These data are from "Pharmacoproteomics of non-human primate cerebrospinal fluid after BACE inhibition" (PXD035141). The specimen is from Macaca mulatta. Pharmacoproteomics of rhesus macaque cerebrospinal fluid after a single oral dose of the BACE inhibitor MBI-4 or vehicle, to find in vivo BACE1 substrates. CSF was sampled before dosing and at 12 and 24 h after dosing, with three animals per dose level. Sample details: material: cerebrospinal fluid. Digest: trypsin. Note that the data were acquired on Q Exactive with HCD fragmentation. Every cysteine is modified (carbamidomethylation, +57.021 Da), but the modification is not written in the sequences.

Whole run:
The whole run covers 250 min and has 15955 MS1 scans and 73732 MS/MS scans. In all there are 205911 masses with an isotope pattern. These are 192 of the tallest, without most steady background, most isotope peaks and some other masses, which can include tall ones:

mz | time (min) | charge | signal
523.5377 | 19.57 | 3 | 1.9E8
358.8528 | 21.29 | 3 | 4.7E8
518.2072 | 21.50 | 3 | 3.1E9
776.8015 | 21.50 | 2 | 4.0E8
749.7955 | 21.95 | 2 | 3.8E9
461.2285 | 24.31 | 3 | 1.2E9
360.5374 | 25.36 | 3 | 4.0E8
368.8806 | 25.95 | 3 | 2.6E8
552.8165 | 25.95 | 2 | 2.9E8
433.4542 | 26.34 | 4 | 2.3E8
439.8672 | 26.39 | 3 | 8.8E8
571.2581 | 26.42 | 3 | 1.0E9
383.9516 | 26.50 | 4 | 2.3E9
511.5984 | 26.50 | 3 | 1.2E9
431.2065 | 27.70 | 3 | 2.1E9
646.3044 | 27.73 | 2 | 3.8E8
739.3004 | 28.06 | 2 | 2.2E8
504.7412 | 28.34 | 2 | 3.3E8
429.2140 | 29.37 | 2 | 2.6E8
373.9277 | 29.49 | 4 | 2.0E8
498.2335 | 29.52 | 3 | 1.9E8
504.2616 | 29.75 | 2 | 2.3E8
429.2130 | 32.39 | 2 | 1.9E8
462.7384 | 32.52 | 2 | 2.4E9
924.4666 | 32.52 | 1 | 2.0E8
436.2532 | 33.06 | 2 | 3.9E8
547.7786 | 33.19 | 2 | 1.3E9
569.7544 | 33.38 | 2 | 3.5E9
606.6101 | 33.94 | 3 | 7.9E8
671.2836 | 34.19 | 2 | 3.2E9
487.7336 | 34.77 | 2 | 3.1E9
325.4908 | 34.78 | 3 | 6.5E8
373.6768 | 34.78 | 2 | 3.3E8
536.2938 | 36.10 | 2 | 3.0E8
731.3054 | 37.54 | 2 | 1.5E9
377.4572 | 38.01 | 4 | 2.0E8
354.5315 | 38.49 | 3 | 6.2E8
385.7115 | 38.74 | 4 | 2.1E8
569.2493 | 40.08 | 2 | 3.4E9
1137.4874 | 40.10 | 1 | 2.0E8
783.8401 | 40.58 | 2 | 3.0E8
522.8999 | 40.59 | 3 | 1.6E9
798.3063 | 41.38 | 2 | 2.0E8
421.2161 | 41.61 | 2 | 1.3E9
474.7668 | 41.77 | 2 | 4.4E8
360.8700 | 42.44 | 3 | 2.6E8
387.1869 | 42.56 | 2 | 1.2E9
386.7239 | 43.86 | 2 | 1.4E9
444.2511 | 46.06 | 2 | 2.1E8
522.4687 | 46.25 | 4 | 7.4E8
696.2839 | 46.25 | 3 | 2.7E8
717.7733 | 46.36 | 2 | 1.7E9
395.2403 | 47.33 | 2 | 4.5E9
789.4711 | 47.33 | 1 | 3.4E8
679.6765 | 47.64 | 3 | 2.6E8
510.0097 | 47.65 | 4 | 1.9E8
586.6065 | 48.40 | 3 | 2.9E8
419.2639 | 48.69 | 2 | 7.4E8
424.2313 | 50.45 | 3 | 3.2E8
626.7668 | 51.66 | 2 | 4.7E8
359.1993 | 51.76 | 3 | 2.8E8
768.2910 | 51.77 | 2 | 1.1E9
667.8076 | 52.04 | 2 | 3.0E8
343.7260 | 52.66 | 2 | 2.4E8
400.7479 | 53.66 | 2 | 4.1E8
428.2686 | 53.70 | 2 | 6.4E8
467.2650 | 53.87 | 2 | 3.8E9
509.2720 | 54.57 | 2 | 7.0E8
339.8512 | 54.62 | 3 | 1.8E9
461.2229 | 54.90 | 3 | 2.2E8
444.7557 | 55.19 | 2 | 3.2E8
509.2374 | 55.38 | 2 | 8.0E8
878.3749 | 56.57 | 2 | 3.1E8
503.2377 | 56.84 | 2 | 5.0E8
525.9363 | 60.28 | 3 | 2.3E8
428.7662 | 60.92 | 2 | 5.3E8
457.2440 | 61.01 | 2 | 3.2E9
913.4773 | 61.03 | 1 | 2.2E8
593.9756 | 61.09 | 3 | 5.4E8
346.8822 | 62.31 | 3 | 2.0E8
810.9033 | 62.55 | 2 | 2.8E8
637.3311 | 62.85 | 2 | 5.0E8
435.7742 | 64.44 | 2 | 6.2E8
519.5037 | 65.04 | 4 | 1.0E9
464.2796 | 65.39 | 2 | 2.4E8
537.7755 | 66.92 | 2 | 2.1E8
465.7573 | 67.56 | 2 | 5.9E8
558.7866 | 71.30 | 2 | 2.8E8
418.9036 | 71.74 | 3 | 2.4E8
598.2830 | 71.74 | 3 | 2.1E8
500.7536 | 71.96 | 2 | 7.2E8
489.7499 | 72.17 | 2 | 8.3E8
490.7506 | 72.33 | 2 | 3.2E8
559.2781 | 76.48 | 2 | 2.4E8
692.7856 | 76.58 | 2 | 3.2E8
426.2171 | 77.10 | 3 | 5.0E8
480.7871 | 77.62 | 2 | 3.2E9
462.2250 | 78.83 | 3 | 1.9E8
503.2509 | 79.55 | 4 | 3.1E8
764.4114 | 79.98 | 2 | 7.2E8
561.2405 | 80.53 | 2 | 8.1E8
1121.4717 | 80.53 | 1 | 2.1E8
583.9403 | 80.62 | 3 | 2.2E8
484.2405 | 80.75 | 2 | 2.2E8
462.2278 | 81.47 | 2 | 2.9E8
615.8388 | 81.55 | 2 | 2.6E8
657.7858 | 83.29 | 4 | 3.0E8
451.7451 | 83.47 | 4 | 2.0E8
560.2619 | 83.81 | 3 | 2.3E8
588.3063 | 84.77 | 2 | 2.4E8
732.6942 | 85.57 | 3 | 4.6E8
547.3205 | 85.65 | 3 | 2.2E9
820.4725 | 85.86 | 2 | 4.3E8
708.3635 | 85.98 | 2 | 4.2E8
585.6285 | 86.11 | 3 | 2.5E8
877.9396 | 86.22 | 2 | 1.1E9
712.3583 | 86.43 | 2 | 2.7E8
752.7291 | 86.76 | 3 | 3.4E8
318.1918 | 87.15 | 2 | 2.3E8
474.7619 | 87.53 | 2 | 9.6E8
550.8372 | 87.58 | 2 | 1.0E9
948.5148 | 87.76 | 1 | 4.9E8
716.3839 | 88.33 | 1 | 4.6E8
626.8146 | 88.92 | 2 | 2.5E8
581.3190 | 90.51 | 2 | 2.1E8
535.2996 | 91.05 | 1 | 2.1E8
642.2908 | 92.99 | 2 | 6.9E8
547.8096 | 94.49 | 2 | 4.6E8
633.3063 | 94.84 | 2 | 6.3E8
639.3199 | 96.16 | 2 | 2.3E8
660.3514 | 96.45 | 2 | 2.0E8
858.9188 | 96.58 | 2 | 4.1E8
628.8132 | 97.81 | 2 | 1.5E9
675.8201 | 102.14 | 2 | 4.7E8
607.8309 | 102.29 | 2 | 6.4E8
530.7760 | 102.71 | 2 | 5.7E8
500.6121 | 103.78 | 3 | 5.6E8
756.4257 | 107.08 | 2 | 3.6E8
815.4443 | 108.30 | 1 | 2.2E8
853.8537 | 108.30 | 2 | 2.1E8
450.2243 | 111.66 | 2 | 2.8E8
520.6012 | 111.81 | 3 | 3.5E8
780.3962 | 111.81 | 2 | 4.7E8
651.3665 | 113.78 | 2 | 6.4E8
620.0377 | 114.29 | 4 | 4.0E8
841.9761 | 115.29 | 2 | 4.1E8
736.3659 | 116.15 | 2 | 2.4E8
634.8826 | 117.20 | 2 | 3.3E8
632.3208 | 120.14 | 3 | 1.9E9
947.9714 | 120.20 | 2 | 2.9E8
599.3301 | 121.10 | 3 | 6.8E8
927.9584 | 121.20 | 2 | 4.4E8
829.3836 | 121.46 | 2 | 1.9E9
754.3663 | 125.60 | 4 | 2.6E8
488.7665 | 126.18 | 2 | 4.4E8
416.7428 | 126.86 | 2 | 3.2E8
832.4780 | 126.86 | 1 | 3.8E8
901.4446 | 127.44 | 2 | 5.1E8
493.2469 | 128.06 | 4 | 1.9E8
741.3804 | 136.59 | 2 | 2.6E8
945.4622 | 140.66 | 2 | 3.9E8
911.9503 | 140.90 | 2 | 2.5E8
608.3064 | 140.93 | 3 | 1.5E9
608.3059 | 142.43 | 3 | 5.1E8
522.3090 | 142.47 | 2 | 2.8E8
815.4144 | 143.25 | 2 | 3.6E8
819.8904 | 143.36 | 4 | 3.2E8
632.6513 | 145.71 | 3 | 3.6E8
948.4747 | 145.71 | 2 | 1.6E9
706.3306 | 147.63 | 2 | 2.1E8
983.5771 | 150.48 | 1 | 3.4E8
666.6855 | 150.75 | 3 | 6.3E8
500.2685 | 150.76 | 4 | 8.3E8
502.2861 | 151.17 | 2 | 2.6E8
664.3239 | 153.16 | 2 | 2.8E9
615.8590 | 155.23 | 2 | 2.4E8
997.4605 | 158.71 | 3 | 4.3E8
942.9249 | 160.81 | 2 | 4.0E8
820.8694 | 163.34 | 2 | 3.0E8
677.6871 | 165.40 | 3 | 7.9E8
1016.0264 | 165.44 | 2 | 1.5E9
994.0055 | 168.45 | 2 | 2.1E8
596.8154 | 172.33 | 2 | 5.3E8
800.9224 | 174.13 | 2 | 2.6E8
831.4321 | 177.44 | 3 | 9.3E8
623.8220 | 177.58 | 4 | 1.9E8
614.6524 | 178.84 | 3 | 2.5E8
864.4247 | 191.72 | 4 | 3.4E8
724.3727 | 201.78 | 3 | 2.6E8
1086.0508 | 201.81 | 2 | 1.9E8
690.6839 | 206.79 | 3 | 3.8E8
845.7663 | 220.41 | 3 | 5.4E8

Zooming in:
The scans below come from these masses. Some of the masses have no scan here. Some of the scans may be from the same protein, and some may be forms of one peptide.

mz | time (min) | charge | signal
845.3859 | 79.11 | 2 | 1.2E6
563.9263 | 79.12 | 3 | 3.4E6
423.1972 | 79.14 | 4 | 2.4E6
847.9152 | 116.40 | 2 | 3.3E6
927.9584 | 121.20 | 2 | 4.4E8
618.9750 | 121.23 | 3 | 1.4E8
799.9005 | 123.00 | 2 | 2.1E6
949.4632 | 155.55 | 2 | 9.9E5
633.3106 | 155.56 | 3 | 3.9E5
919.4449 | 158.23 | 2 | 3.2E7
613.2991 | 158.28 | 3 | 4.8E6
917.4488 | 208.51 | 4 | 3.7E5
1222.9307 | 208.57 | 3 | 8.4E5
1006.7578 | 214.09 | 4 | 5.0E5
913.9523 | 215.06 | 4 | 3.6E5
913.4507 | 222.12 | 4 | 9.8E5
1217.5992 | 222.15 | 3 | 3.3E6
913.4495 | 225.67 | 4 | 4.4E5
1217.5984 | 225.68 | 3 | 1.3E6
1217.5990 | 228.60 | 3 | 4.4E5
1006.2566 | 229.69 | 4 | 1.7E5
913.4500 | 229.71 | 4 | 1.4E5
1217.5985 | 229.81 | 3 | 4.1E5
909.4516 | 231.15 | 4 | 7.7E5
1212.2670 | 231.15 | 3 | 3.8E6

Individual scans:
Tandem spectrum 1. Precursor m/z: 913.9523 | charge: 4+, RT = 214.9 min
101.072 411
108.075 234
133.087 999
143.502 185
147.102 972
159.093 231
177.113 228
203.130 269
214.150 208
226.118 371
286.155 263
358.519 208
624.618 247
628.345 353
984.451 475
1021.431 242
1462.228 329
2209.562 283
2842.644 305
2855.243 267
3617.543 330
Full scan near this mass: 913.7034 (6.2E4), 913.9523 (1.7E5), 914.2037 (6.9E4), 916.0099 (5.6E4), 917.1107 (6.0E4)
Ranking:
  WVQTLSEQVQEELLSPQVTQELTTLM[Oxidation]DETMK selected as M+2 (confidence 40%)
  WVQTLSEQVQEELLSPQVTQELTTLMDETM[Oxidation]K selected as M+2 (confidence 15%)
Too few site-determining ions to place the modification firmly.
Assignments for the first candidate: 984.451 = y8; 286.155 = b2; 628.345 = b5; 101.072 = immonium Q; 159.093 = immonium W

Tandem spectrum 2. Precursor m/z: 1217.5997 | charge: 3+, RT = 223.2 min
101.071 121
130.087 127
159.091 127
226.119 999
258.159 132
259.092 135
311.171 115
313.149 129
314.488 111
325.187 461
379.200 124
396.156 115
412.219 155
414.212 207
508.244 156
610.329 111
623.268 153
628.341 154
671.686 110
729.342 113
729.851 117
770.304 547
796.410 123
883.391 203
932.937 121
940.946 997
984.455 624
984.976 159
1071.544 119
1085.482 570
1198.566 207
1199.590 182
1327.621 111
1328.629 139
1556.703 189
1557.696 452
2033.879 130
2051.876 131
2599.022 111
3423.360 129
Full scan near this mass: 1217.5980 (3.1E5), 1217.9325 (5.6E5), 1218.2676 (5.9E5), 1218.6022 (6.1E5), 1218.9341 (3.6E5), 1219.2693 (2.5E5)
Ranking:
  WVQTLSEQVQEELLSPQVTQELTTLM[Oxidation]DETMK (confidence 99%)
Assignments: 379.200 = y3; 508.244 = y4; 623.268 = y5; 770.304 = y6; 883.391 = y7; 984.455 = y8; 1085.482 = y9; 1198.566 = y10; 1327.621 = y11; 1556.703 = y13; 940.946 = y16 2+; 414.212 = b3; 628.341 = b5; 1071.544 = b9; 1199.590 = b10; 1328.629 = b11; 130.087 = y1-NH3; 610.329 = b5-H2O; 258.159 = a2; 226.119 = int. PQ; 259.092 = int. EE; 313.149 = int. SPQ; 325.187 = int. PQV; 412.219 = int. SPQV; 101.071 = immonium Q; 159.091 = immonium W

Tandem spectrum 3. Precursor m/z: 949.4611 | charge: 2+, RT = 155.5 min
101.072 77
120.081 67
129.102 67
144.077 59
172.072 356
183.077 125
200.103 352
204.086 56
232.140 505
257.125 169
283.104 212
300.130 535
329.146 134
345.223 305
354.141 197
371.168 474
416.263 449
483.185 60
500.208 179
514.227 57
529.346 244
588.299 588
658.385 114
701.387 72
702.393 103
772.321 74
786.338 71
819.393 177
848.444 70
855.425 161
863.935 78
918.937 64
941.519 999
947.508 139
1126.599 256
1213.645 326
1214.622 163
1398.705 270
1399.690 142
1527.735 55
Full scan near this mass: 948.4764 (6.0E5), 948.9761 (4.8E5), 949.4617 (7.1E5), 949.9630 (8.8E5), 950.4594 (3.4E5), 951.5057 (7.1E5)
Ranking:
  [Carbamyl]-QQAEGQSGQPWELALGR (confidence 90%)
Assignments: 232.140 = y2; 345.223 = y3; 416.263 = y4; 529.346 = y5; 658.385 = y6; 941.519 = y8; 1126.599 = y10; 1213.645 = y11; 1398.705 = y13; 1527.735 = y14; 863.935 = y16 2+; 172.072 = b1; 300.130 = b2; 371.168 = b3; 500.208 = b4; 772.321 = b7; 855.425 = y16-NH3 2+; 283.104 = b2-NH3; 354.141 = b3-NH3; 483.185 = b4-NH3; 144.077 = a1; 200.103 = int. QA; 329.146 = int. QAE; 101.072 = immonium Q

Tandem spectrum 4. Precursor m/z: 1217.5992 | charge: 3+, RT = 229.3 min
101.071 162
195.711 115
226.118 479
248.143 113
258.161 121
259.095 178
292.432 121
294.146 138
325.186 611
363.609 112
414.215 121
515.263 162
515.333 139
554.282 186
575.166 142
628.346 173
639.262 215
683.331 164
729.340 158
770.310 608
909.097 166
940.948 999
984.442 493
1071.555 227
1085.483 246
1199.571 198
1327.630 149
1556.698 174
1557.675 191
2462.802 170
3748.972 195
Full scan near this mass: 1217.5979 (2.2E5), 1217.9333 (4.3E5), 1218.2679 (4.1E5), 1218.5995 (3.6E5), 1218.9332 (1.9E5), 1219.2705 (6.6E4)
The same precursor as scan 2, but 6 min later. A modification may sit on another residue here, which would move the fragments between the two sites. Recurring here: that scan's b5, b9, y6, y8, y9, y11, y13 and y16 2+.
Ranking:
  WVQTLSEQVQEELLSPQVTQELTTLMDETM[Oxidation]K (confidence 90%)
Assignments: 294.146 = y2; 639.262 = y5; 770.310 = y6; 984.442 = y8; 1085.483 = y9; 1327.630 = y11; 1556.698 = y13; 940.948 = y16 2+; 414.215 = b3; 515.263 = b4; 628.346 = b5; 1071.555 = b9; 258.161 = a2; 226.118 = int. PQ; 259.095 = int. EE; 325.186 = int. PQV; 101.071 = immonium Q

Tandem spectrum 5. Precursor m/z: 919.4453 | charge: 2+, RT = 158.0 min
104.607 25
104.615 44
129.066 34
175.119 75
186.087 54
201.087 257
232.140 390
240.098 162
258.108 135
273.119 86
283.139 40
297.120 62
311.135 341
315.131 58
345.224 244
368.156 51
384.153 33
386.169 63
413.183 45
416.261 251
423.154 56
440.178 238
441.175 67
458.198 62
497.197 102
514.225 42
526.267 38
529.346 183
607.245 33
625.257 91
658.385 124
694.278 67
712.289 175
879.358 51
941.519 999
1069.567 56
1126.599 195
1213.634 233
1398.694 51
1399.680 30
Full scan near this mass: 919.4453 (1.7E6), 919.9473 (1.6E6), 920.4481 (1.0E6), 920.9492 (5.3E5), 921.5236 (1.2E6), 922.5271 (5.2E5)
Relative to scan 3, this peptide measures about 60.03 Da lighter. Recurring here: that scan's y2, y3, y4, y5, y6, y8, y10 and y11. Shifted by that mass: that scan's b2 to 240.098, b3 to 311.135, b4 to 440.178, b7 to 712.289.
Ranking:
  [Gln->pyro-Glu]-QQAEGQSGQPWELALGR (confidence 99%)
Assignments: 175.119 = y1; 232.140 = y2; 345.224 = y3; 416.261 = y4; 529.346 = y5; 658.385 = y6; 941.519 = y8; 1126.599 = y10; 1213.634 = y11; 240.098 = b2; 311.135 = b3; 440.178 = b4; 497.197 = b5; 625.257 = b6; 712.289 = b7; 423.154 = b4-NH3; 607.245 = b6-H2O; 694.278 = b7-H2O; 879.358 = b9-H2O; 283.139 = a3; 186.087 = int. GQ; 201.087 = int. AE; 258.108 = int. AEG; 273.119 = int. GQS; 297.120 = int. EGQ-H2O; 315.131 = int. EGQ; 386.169 = int. QAEG; 413.183 = int. PWE; 526.267 = int. PWEL

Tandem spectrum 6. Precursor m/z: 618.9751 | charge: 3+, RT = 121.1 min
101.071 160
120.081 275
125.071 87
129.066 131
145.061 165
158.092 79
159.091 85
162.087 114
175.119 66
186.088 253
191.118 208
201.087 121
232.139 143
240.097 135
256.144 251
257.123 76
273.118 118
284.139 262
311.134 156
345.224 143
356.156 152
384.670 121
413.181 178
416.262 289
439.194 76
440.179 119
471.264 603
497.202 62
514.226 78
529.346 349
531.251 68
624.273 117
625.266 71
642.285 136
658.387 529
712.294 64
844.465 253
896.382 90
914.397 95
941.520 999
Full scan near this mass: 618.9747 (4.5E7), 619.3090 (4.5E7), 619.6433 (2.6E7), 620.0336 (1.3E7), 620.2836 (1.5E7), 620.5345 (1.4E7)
Relative to scan 5, this peptide measures about 17.03 Da heavier. The peaks in common include that scan's y1, y2, y3, y4, y5, y6 and y8. Shifted by that mass: scan 5's b2 to 257.123, b5 to 514.226, b6 to 642.285.
Ranking:
  QQAEGQSGQPWELALGR (confidence 99%)
Assignments: 175.119 = y1; 232.139 = y2; 345.224 = y3; 416.262 = y4; 529.346 = y5; 658.387 = y6; 844.465 = y7; 941.520 = y8; 471.264 = y8 2+; 257.123 = b2; 514.226 = b5; 642.285 = b6; 914.397 = b9; 158.092 = y1-NH3; 240.097 = b2-NH3; 311.134 = b3-NH3; 439.194 = b4-H2O; 440.179 = b4-NH3; 497.202 = b5-NH3; 624.273 = b6-H2O; 712.294 = b7-NH3; 896.382 = b9-H2O; 101.071 = a1; 145.061 = int. SG; 186.088 = int. GQ; 201.087 = int. AE; 256.144 = int. PW-CO; 273.118 = int. GQS; 284.139 = int. PW; 413.181 = int. PWE; 159.091 = immonium W

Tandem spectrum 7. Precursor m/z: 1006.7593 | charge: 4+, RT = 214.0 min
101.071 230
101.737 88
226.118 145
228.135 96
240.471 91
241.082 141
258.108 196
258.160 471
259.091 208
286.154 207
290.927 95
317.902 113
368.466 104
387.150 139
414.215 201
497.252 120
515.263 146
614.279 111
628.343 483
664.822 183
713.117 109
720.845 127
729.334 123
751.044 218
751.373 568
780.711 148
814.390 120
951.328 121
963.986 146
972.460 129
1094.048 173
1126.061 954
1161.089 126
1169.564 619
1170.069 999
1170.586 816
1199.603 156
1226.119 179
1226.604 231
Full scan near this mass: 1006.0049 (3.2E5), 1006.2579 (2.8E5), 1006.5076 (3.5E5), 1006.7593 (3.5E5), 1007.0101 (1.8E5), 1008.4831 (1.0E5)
Ranking:
  WVQTLSEQVQEELLSPQVTQELTTLMDETM[Oxidation]KELK selected as M+3 (confidence 60%)
  WVQTLSEQVQEELLSPQVTQELTTLM[Oxidation]DETMKELK selected as M+3 (confidence 30%)
Too few site-determining ions to place the modification firmly.
Assignments for the first candidate: 963.986 = y16 2+; 1126.061 = y19 2+; 751.044 = y19 3+; 1169.564 = y20 2+; 1226.119 = y21 2+; 286.154 = b2; 414.215 = b3; 515.263 = b4; 628.343 = b5; 972.460 = b8; 1199.603 = b10; 497.252 = b4-H2O; 258.160 = a2; 226.118 = int. PQ; 228.135 = int. VQ; 241.082 = int. EE-H2O; 258.108 = int. EQ; 259.091 = int. EE; 387.150 = int. QEE; 101.071 = immonium Q; 751.373 = y19 3+ 13C; 1170.069 = y20 2+ 13C

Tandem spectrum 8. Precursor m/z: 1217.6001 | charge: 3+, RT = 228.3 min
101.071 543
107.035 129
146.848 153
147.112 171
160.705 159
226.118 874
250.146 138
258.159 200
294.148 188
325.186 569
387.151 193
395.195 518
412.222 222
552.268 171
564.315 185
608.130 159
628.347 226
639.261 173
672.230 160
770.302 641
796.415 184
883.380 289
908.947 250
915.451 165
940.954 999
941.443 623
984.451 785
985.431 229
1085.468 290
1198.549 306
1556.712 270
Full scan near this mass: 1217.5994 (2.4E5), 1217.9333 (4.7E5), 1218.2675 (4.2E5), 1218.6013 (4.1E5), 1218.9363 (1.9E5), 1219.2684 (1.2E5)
The same precursor as scan 2, but 5 min later. A modification may sit on another residue here, which would move the fragments between the two sites. Recurring here: that scan's b5, y6, y7, y8, y9, y10, y13 and y16 2+.
Ranking:
  WVQTLSEQVQEELLSPQVTQELTTLMDETM[Oxidation]K (confidence 90%)
Assignments: 147.112 = y1; 294.148 = y2; 395.195 = y3; 639.261 = y5; 770.302 = y6; 883.380 = y7; 984.451 = y8; 1085.468 = y9; 1198.549 = y10; 1556.712 = y13; 940.954 = y16 2+; 628.347 = b5; 908.947 = y16-CH4SO 2+; 258.159 = a2; 226.118 = int. PQ; 325.186 = int. PQV; 387.151 = int. QEE; 101.071 = immonium Q

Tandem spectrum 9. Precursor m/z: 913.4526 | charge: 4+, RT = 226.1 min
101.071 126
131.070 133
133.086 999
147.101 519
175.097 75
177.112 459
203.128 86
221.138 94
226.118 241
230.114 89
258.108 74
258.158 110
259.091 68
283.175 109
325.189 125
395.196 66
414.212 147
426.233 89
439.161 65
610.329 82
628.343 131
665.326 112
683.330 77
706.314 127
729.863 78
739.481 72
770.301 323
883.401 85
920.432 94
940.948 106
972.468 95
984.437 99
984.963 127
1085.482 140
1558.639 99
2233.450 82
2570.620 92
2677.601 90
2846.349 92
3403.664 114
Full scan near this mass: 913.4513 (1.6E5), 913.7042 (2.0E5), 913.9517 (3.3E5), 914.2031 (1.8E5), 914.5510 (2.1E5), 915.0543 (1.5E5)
Same neutral mass as scan 8, in a different charge state, but 2 min earlier. The peaks in common include scan 8's b5, y3, y6, y8, y9 and y16 2+.
Ranking:
  WVQTLSEQVQEELLSPQVTQELTTLMDETM[Oxidation]K (confidence 85%)
Assignments: 395.196 = y3; 770.301 = y6; 883.401 = y7; 984.437 = y8; 1085.482 = y9; 940.948 = y16 2+; 414.212 = b3; 628.343 = b5; 972.468 = b8; 920.432 = y8-CH4SO; 610.329 = b5-H2O; 258.158 = a2; 325.189 = int. PQV; 426.233 = int. LSPQ; 683.330 = int. PQVTQE; 101.071 = immonium Q

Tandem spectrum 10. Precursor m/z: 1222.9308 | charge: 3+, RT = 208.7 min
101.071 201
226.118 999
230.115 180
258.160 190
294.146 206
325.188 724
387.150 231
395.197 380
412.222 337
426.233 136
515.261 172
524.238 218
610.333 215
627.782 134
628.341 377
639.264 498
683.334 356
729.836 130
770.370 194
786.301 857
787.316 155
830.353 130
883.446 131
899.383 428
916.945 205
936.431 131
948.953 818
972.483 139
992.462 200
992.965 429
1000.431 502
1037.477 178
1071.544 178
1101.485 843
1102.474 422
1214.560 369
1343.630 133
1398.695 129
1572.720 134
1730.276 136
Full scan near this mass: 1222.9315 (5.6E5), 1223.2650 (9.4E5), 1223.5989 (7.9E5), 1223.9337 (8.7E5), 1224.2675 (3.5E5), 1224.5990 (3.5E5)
Compared with scan 9, the neutral mass is about 15.99 Da heavier. The peaks in common include scan 9's b5, b8 and y3. Moved by the same mass, divided by the ion's charge: scan 9's y6 to 786.301, y7 to 899.383, y8 to 1000.431, y9 to 1101.485, y16 2+ to 948.953.
Ranking:
  WVQTLSEQVQEELLSPQVTQELTTLM[Oxidation]DETM[Oxidation]K (confidence 99%)
Assignments: 294.146 = y2; 395.197 = y3; 524.238 = y4; 639.264 = y5; 786.301 = y6; 899.383 = y7; 1000.431 = y8; 1101.485 = y9; 1214.560 = y10; 1572.720 = y13; 948.953 = y16 2+; 992.462 = y17 2+; 515.261 = b4; 628.341 = b5; 972.483 = b8; 1071.544 = b9; 936.431 = y8-CH4SO; 1037.477 = y9-CH4SO; 916.945 = y16-CH4SO 2+; 610.333 = b5-H2O; 258.160 = a2; 226.118 = int. PQ; 230.115 = int. QT; 325.188 = int. PQV; 387.150 = int. QEE; 412.222 = int. SPQV; 426.233 = int. LSPQ; 683.334 = int. PQVTQE; 101.071 = immonium Q; 992.965 = y17 2+ 13C

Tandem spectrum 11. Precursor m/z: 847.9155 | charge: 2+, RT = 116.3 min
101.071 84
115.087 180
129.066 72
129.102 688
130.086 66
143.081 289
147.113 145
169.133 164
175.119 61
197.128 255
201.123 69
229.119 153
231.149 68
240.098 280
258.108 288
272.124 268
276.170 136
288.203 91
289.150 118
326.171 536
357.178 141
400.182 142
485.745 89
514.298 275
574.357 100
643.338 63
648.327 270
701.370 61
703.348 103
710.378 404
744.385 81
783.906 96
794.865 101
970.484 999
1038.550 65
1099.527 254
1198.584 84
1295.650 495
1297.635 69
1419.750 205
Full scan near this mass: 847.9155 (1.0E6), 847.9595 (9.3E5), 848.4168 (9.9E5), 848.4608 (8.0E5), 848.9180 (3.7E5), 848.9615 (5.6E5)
Ranking:
  [Carbamyl]-VEQPVEPETEPELR (confidence 85%)
Assignments: 175.119 = y1; 288.203 = y2; 514.298 = y4; 643.338 = y5; 744.385 = y6; 970.484 = y8; 485.745 = y8 2+; 1099.527 = y9; 1198.584 = y10; 1295.650 = y11; 648.327 = y11 2+; 143.081 = b1; 272.124 = b2; 400.182 = b3; 703.348 = y12-H2O 2+; 115.087 = a1; 169.133 = int. PV-CO; 197.128 = int. PV; 201.123 = int. VE-CO; 229.119 = int. VE; 240.098 = int. EQ-H2O; 258.108 = int. EQ; 326.171 = int. PVE; 101.071 = immonium Q

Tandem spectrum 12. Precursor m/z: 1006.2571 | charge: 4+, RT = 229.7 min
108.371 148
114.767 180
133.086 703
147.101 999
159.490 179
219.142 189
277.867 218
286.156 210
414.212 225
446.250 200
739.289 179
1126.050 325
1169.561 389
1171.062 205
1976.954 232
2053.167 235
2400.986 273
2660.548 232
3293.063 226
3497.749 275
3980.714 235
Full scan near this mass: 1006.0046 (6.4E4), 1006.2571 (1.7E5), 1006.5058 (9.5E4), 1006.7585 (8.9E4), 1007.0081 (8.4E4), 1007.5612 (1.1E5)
Ranking:
  WVQTLSEQVQEELLSPQVTQELTTLM[Oxidation]DETMKELK selected as M+1 (confidence 35%)
  WVQTLSEQVQEELLSPQVTQELTTLMDETM[Oxidation]KELK selected as M+1 (confidence 25%)
Too few site-determining ions to place the modification firmly.
Assignments for the first candidate: 1126.050 = y19 2+; 1169.561 = y20 2+; 286.156 = b2; 414.212 = b3

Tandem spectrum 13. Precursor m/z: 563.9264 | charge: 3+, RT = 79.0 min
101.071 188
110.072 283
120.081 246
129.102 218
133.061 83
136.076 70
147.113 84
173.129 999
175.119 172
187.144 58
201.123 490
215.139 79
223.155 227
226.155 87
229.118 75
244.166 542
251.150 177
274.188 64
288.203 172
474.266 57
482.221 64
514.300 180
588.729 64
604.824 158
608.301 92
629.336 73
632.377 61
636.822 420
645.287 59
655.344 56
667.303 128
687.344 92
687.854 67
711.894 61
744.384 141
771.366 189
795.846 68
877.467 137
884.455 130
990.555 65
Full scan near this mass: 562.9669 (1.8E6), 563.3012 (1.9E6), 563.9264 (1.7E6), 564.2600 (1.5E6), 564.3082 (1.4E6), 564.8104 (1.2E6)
Relative to scan 11, the neutral mass is about 5.06 Da lighter. Recurring here: scan 11's y1, y2, y4 and y6.
Ranking:
  VEQPVEPETEPELR and a calcium ion in place of two protons (+37.947 Da), position not fixed by the fragments (confidence 90%)
Assignments: 175.119 = y1; 288.203 = y2; 514.300 = y4; 744.384 = y6; 667.303 = y11 2+; 795.846 = y13 2+; 229.118 = b2; 201.123 = a2; 101.071 = immonium Q

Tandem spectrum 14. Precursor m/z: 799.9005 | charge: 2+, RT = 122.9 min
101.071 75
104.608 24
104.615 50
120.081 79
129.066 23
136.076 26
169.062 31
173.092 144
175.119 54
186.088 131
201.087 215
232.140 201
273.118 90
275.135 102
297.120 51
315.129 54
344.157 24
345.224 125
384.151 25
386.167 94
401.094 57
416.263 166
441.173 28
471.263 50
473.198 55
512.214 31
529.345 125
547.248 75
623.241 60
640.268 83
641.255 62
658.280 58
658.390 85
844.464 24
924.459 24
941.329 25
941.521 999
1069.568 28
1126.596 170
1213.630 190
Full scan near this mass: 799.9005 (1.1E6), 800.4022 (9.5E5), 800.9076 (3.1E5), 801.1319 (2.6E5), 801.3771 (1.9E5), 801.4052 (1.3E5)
Against scan 6, the neutral mass is about 256.12 Da lighter. Shared peaks include that scan's y2, y3, y4, y5, y6, y7, y8 and y8 2+. Moved by the same mass: scan 6's b6 to 386.167 (b4 here), b9 to 658.280 (b7 here).
Ranking:
  AEGQSGQPWELALGR (confidence 99%)
Assignments: 175.119 = y1; 232.140 = y2; 345.224 = y3; 416.263 = y4; 529.345 = y5; 658.390 = y6; 844.464 = y7; 941.521 = y8; 471.263 = y8 2+; 1069.568 = y9; 1126.596 = y10; 1213.630 = y11; 201.087 = b2; 386.167 = b4; 473.198 = b5; 658.280 = b7; 512.214 = b6-H2O; 640.268 = b7-H2O; 641.255 = b7-NH3; 173.092 = a2; 186.088 = int. GQ; 273.118 = int. GQS; 297.120 = int. EGQ-H2O; 315.129 = int. EGQ; 101.071 = immonium Q

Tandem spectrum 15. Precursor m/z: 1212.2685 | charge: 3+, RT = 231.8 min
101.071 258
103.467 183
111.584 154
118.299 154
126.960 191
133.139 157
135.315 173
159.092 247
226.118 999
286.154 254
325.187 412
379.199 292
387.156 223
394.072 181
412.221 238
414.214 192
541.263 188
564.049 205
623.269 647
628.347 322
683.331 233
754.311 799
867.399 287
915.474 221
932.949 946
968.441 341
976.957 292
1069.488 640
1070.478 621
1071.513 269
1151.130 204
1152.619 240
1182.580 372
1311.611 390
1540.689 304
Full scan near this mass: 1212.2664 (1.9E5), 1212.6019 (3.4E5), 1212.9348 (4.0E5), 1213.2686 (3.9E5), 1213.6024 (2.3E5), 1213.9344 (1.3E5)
Relative to scan 4, the neutral mass is about 15.99 Da lighter. The peaks in common include scan 4's b3 and b5. Moved by the same mass: scan 4's y5 to 623.269, y6 to 754.311, y8 to 968.441, y9 to 1069.488, y11 to 1311.611.
Ranking:
  WVQTLSEQVQEELLSPQVTQELTTLMDETMK (confidence 90%)
Assignments: 379.199 = y3; 623.269 = y5; 754.311 = y6; 867.399 = y7; 968.441 = y8; 1069.488 = y9; 1182.580 = y10; 1311.611 = y11; 932.949 = y16 2+; 286.154 = b2; 414.214 = b3; 628.347 = b5; 226.118 = int. PQ; 325.187 = int. PQV; 412.221 = int. SPQV; 683.331 = int. PQVTQE; 101.071 = immonium Q; 159.092 = immonium W

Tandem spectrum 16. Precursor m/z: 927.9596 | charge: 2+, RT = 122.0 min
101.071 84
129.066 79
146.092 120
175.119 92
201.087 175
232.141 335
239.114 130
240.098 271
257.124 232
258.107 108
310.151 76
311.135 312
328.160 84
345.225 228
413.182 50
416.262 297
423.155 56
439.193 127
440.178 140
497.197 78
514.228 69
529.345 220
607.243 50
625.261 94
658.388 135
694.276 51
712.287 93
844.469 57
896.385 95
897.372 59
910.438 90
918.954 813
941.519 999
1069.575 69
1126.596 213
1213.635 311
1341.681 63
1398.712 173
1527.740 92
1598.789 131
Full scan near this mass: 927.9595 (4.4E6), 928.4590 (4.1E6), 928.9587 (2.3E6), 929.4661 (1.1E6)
Same neutral mass as scan 6, in a different charge state. Recurring here: scan 6's y1, y2, y3, y4, y5, y6, y7 and y8.
Ranking:
  QQAEGQSGQPWELALGR (confidence 99%)
Assignments: 175.119 = y1; 232.141 = y2; 345.225 = y3; 416.262 = y4; 529.345 = y5; 658.388 = y6; 844.469 = y7; 941.519 = y8; 1069.575 = y9; 1126.596 = y10; 1213.635 = y11; 1341.681 = y12; 1398.712 = y13; 1527.740 = y14; 1598.789 = y15; 257.124 = b2; 328.160 = b3; 514.228 = b5; 239.114 = b2-H2O; 240.098 = b2-NH3; 310.151 = b3-H2O; 311.135 = b3-NH3; 439.193 = b4-H2O; 440.178 = b4-NH3; 497.197 = b5-NH3; 625.261 = b6-NH3; 712.287 = b7-NH3; 896.385 = b9-H2O; 897.372 = b9-NH3; 101.071 = a1; 918.954 = prec-H2O 2+; 201.087 = int. AE; 258.107 = int. AEG; 413.182 = int. PWE

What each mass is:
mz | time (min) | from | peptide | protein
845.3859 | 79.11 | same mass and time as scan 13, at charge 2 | VEQPVEPETEPELR plus a calcium ion in place of two protons (+37.947 Da), site not determined | APOE
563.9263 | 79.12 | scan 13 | VEQPVEPETEPELR + a calcium ion in place of two protons (+37.947 Da) (site open) | APOE
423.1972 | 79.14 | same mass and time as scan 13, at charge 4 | VEQPVEPETEPELR with a calcium ion in place of two protons (+37.947 Da) (unlocalised) | APOE
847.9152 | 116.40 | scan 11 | [Carbamyl]-VEQPVEPETEPELR | APOE
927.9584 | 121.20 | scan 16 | QQAEGQSGQPWELALGR | APOE
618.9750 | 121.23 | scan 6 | QQAEGQSGQPWELALGR | APOE
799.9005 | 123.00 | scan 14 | AEGQSGQPWELALGR | APOE
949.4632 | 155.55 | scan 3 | [Carbamyl]-QQAEGQSGQPWELALGR | APOE
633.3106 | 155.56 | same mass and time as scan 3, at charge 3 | [Carbamyl]-QQAEGQSGQPWELALGR | APOE
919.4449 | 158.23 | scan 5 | [Gln->pyro-Glu]-QQAEGQSGQPWELALGR | APOE
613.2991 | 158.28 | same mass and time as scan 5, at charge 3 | [Gln->pyro-Glu]-QQAEGQSGQPWELALGR | APOE
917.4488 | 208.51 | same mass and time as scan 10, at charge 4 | WVQTLSEQVQEELLSPQVTQELTTLM[Oxidation]DETM[Oxidation]K | APOE
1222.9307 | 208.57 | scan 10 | WVQTLSEQVQEELLSPQVTQELTTLM[Oxidation]DETM[Oxidation]K | APOE
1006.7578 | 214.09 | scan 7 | WVQTLSEQVQEELLSPQVTQELTTLMDETM[Oxidation]KELK selected as M+3 (site uncertain) | APOE
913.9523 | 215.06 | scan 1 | WVQTLSEQVQEELLSPQVTQELTTLM[Oxidation]DETMK selected as M+2 (only a guess) | APOE, if the peptide is right
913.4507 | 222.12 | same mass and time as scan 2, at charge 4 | WVQTLSEQVQEELLSPQVTQELTTLM[Oxidation]DETMK | APOE
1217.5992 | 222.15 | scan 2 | WVQTLSEQVQEELLSPQVTQELTTLM[Oxidation]DETMK | APOE
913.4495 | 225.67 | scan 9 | WVQTLSEQVQEELLSPQVTQELTTLMDETM[Oxidation]K | APOE
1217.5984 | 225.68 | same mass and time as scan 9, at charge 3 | WVQTLSEQVQEELLSPQVTQELTTLMDETM[Oxidation]K | APOE
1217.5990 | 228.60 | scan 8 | WVQTLSEQVQEELLSPQVTQELTTLMDETM[Oxidation]K | APOE
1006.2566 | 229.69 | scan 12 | WVQTLSEQVQEELLSPQVTQELTTLM[Oxidation]DETMKELK selected as M+1 (only a guess) | APOE, if the peptide is right
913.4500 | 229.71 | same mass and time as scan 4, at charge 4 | WVQTLSEQVQEELLSPQVTQELTTLMDETM[Oxidation]K | APOE
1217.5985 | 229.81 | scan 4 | WVQTLSEQVQEELLSPQVTQELTTLMDETM[Oxidation]K | APOE
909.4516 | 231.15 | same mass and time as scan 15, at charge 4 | WVQTLSEQVQEELLSPQVTQELTTLMDETMK | APOE
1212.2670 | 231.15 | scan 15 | WVQTLSEQVQEELLSPQVTQELTTLMDETMK | APOE

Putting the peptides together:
- Scans 2, 3, 4, 5, 6, 7, 8, 9, 10, 11, 13, 14, 15 and 16: 5 peptides of Apolipoprotein E (APOE, Q28502). These scans cover residues 20-50 and 57-90 of its 295 residues. Scans 1 and 12 may belong here too.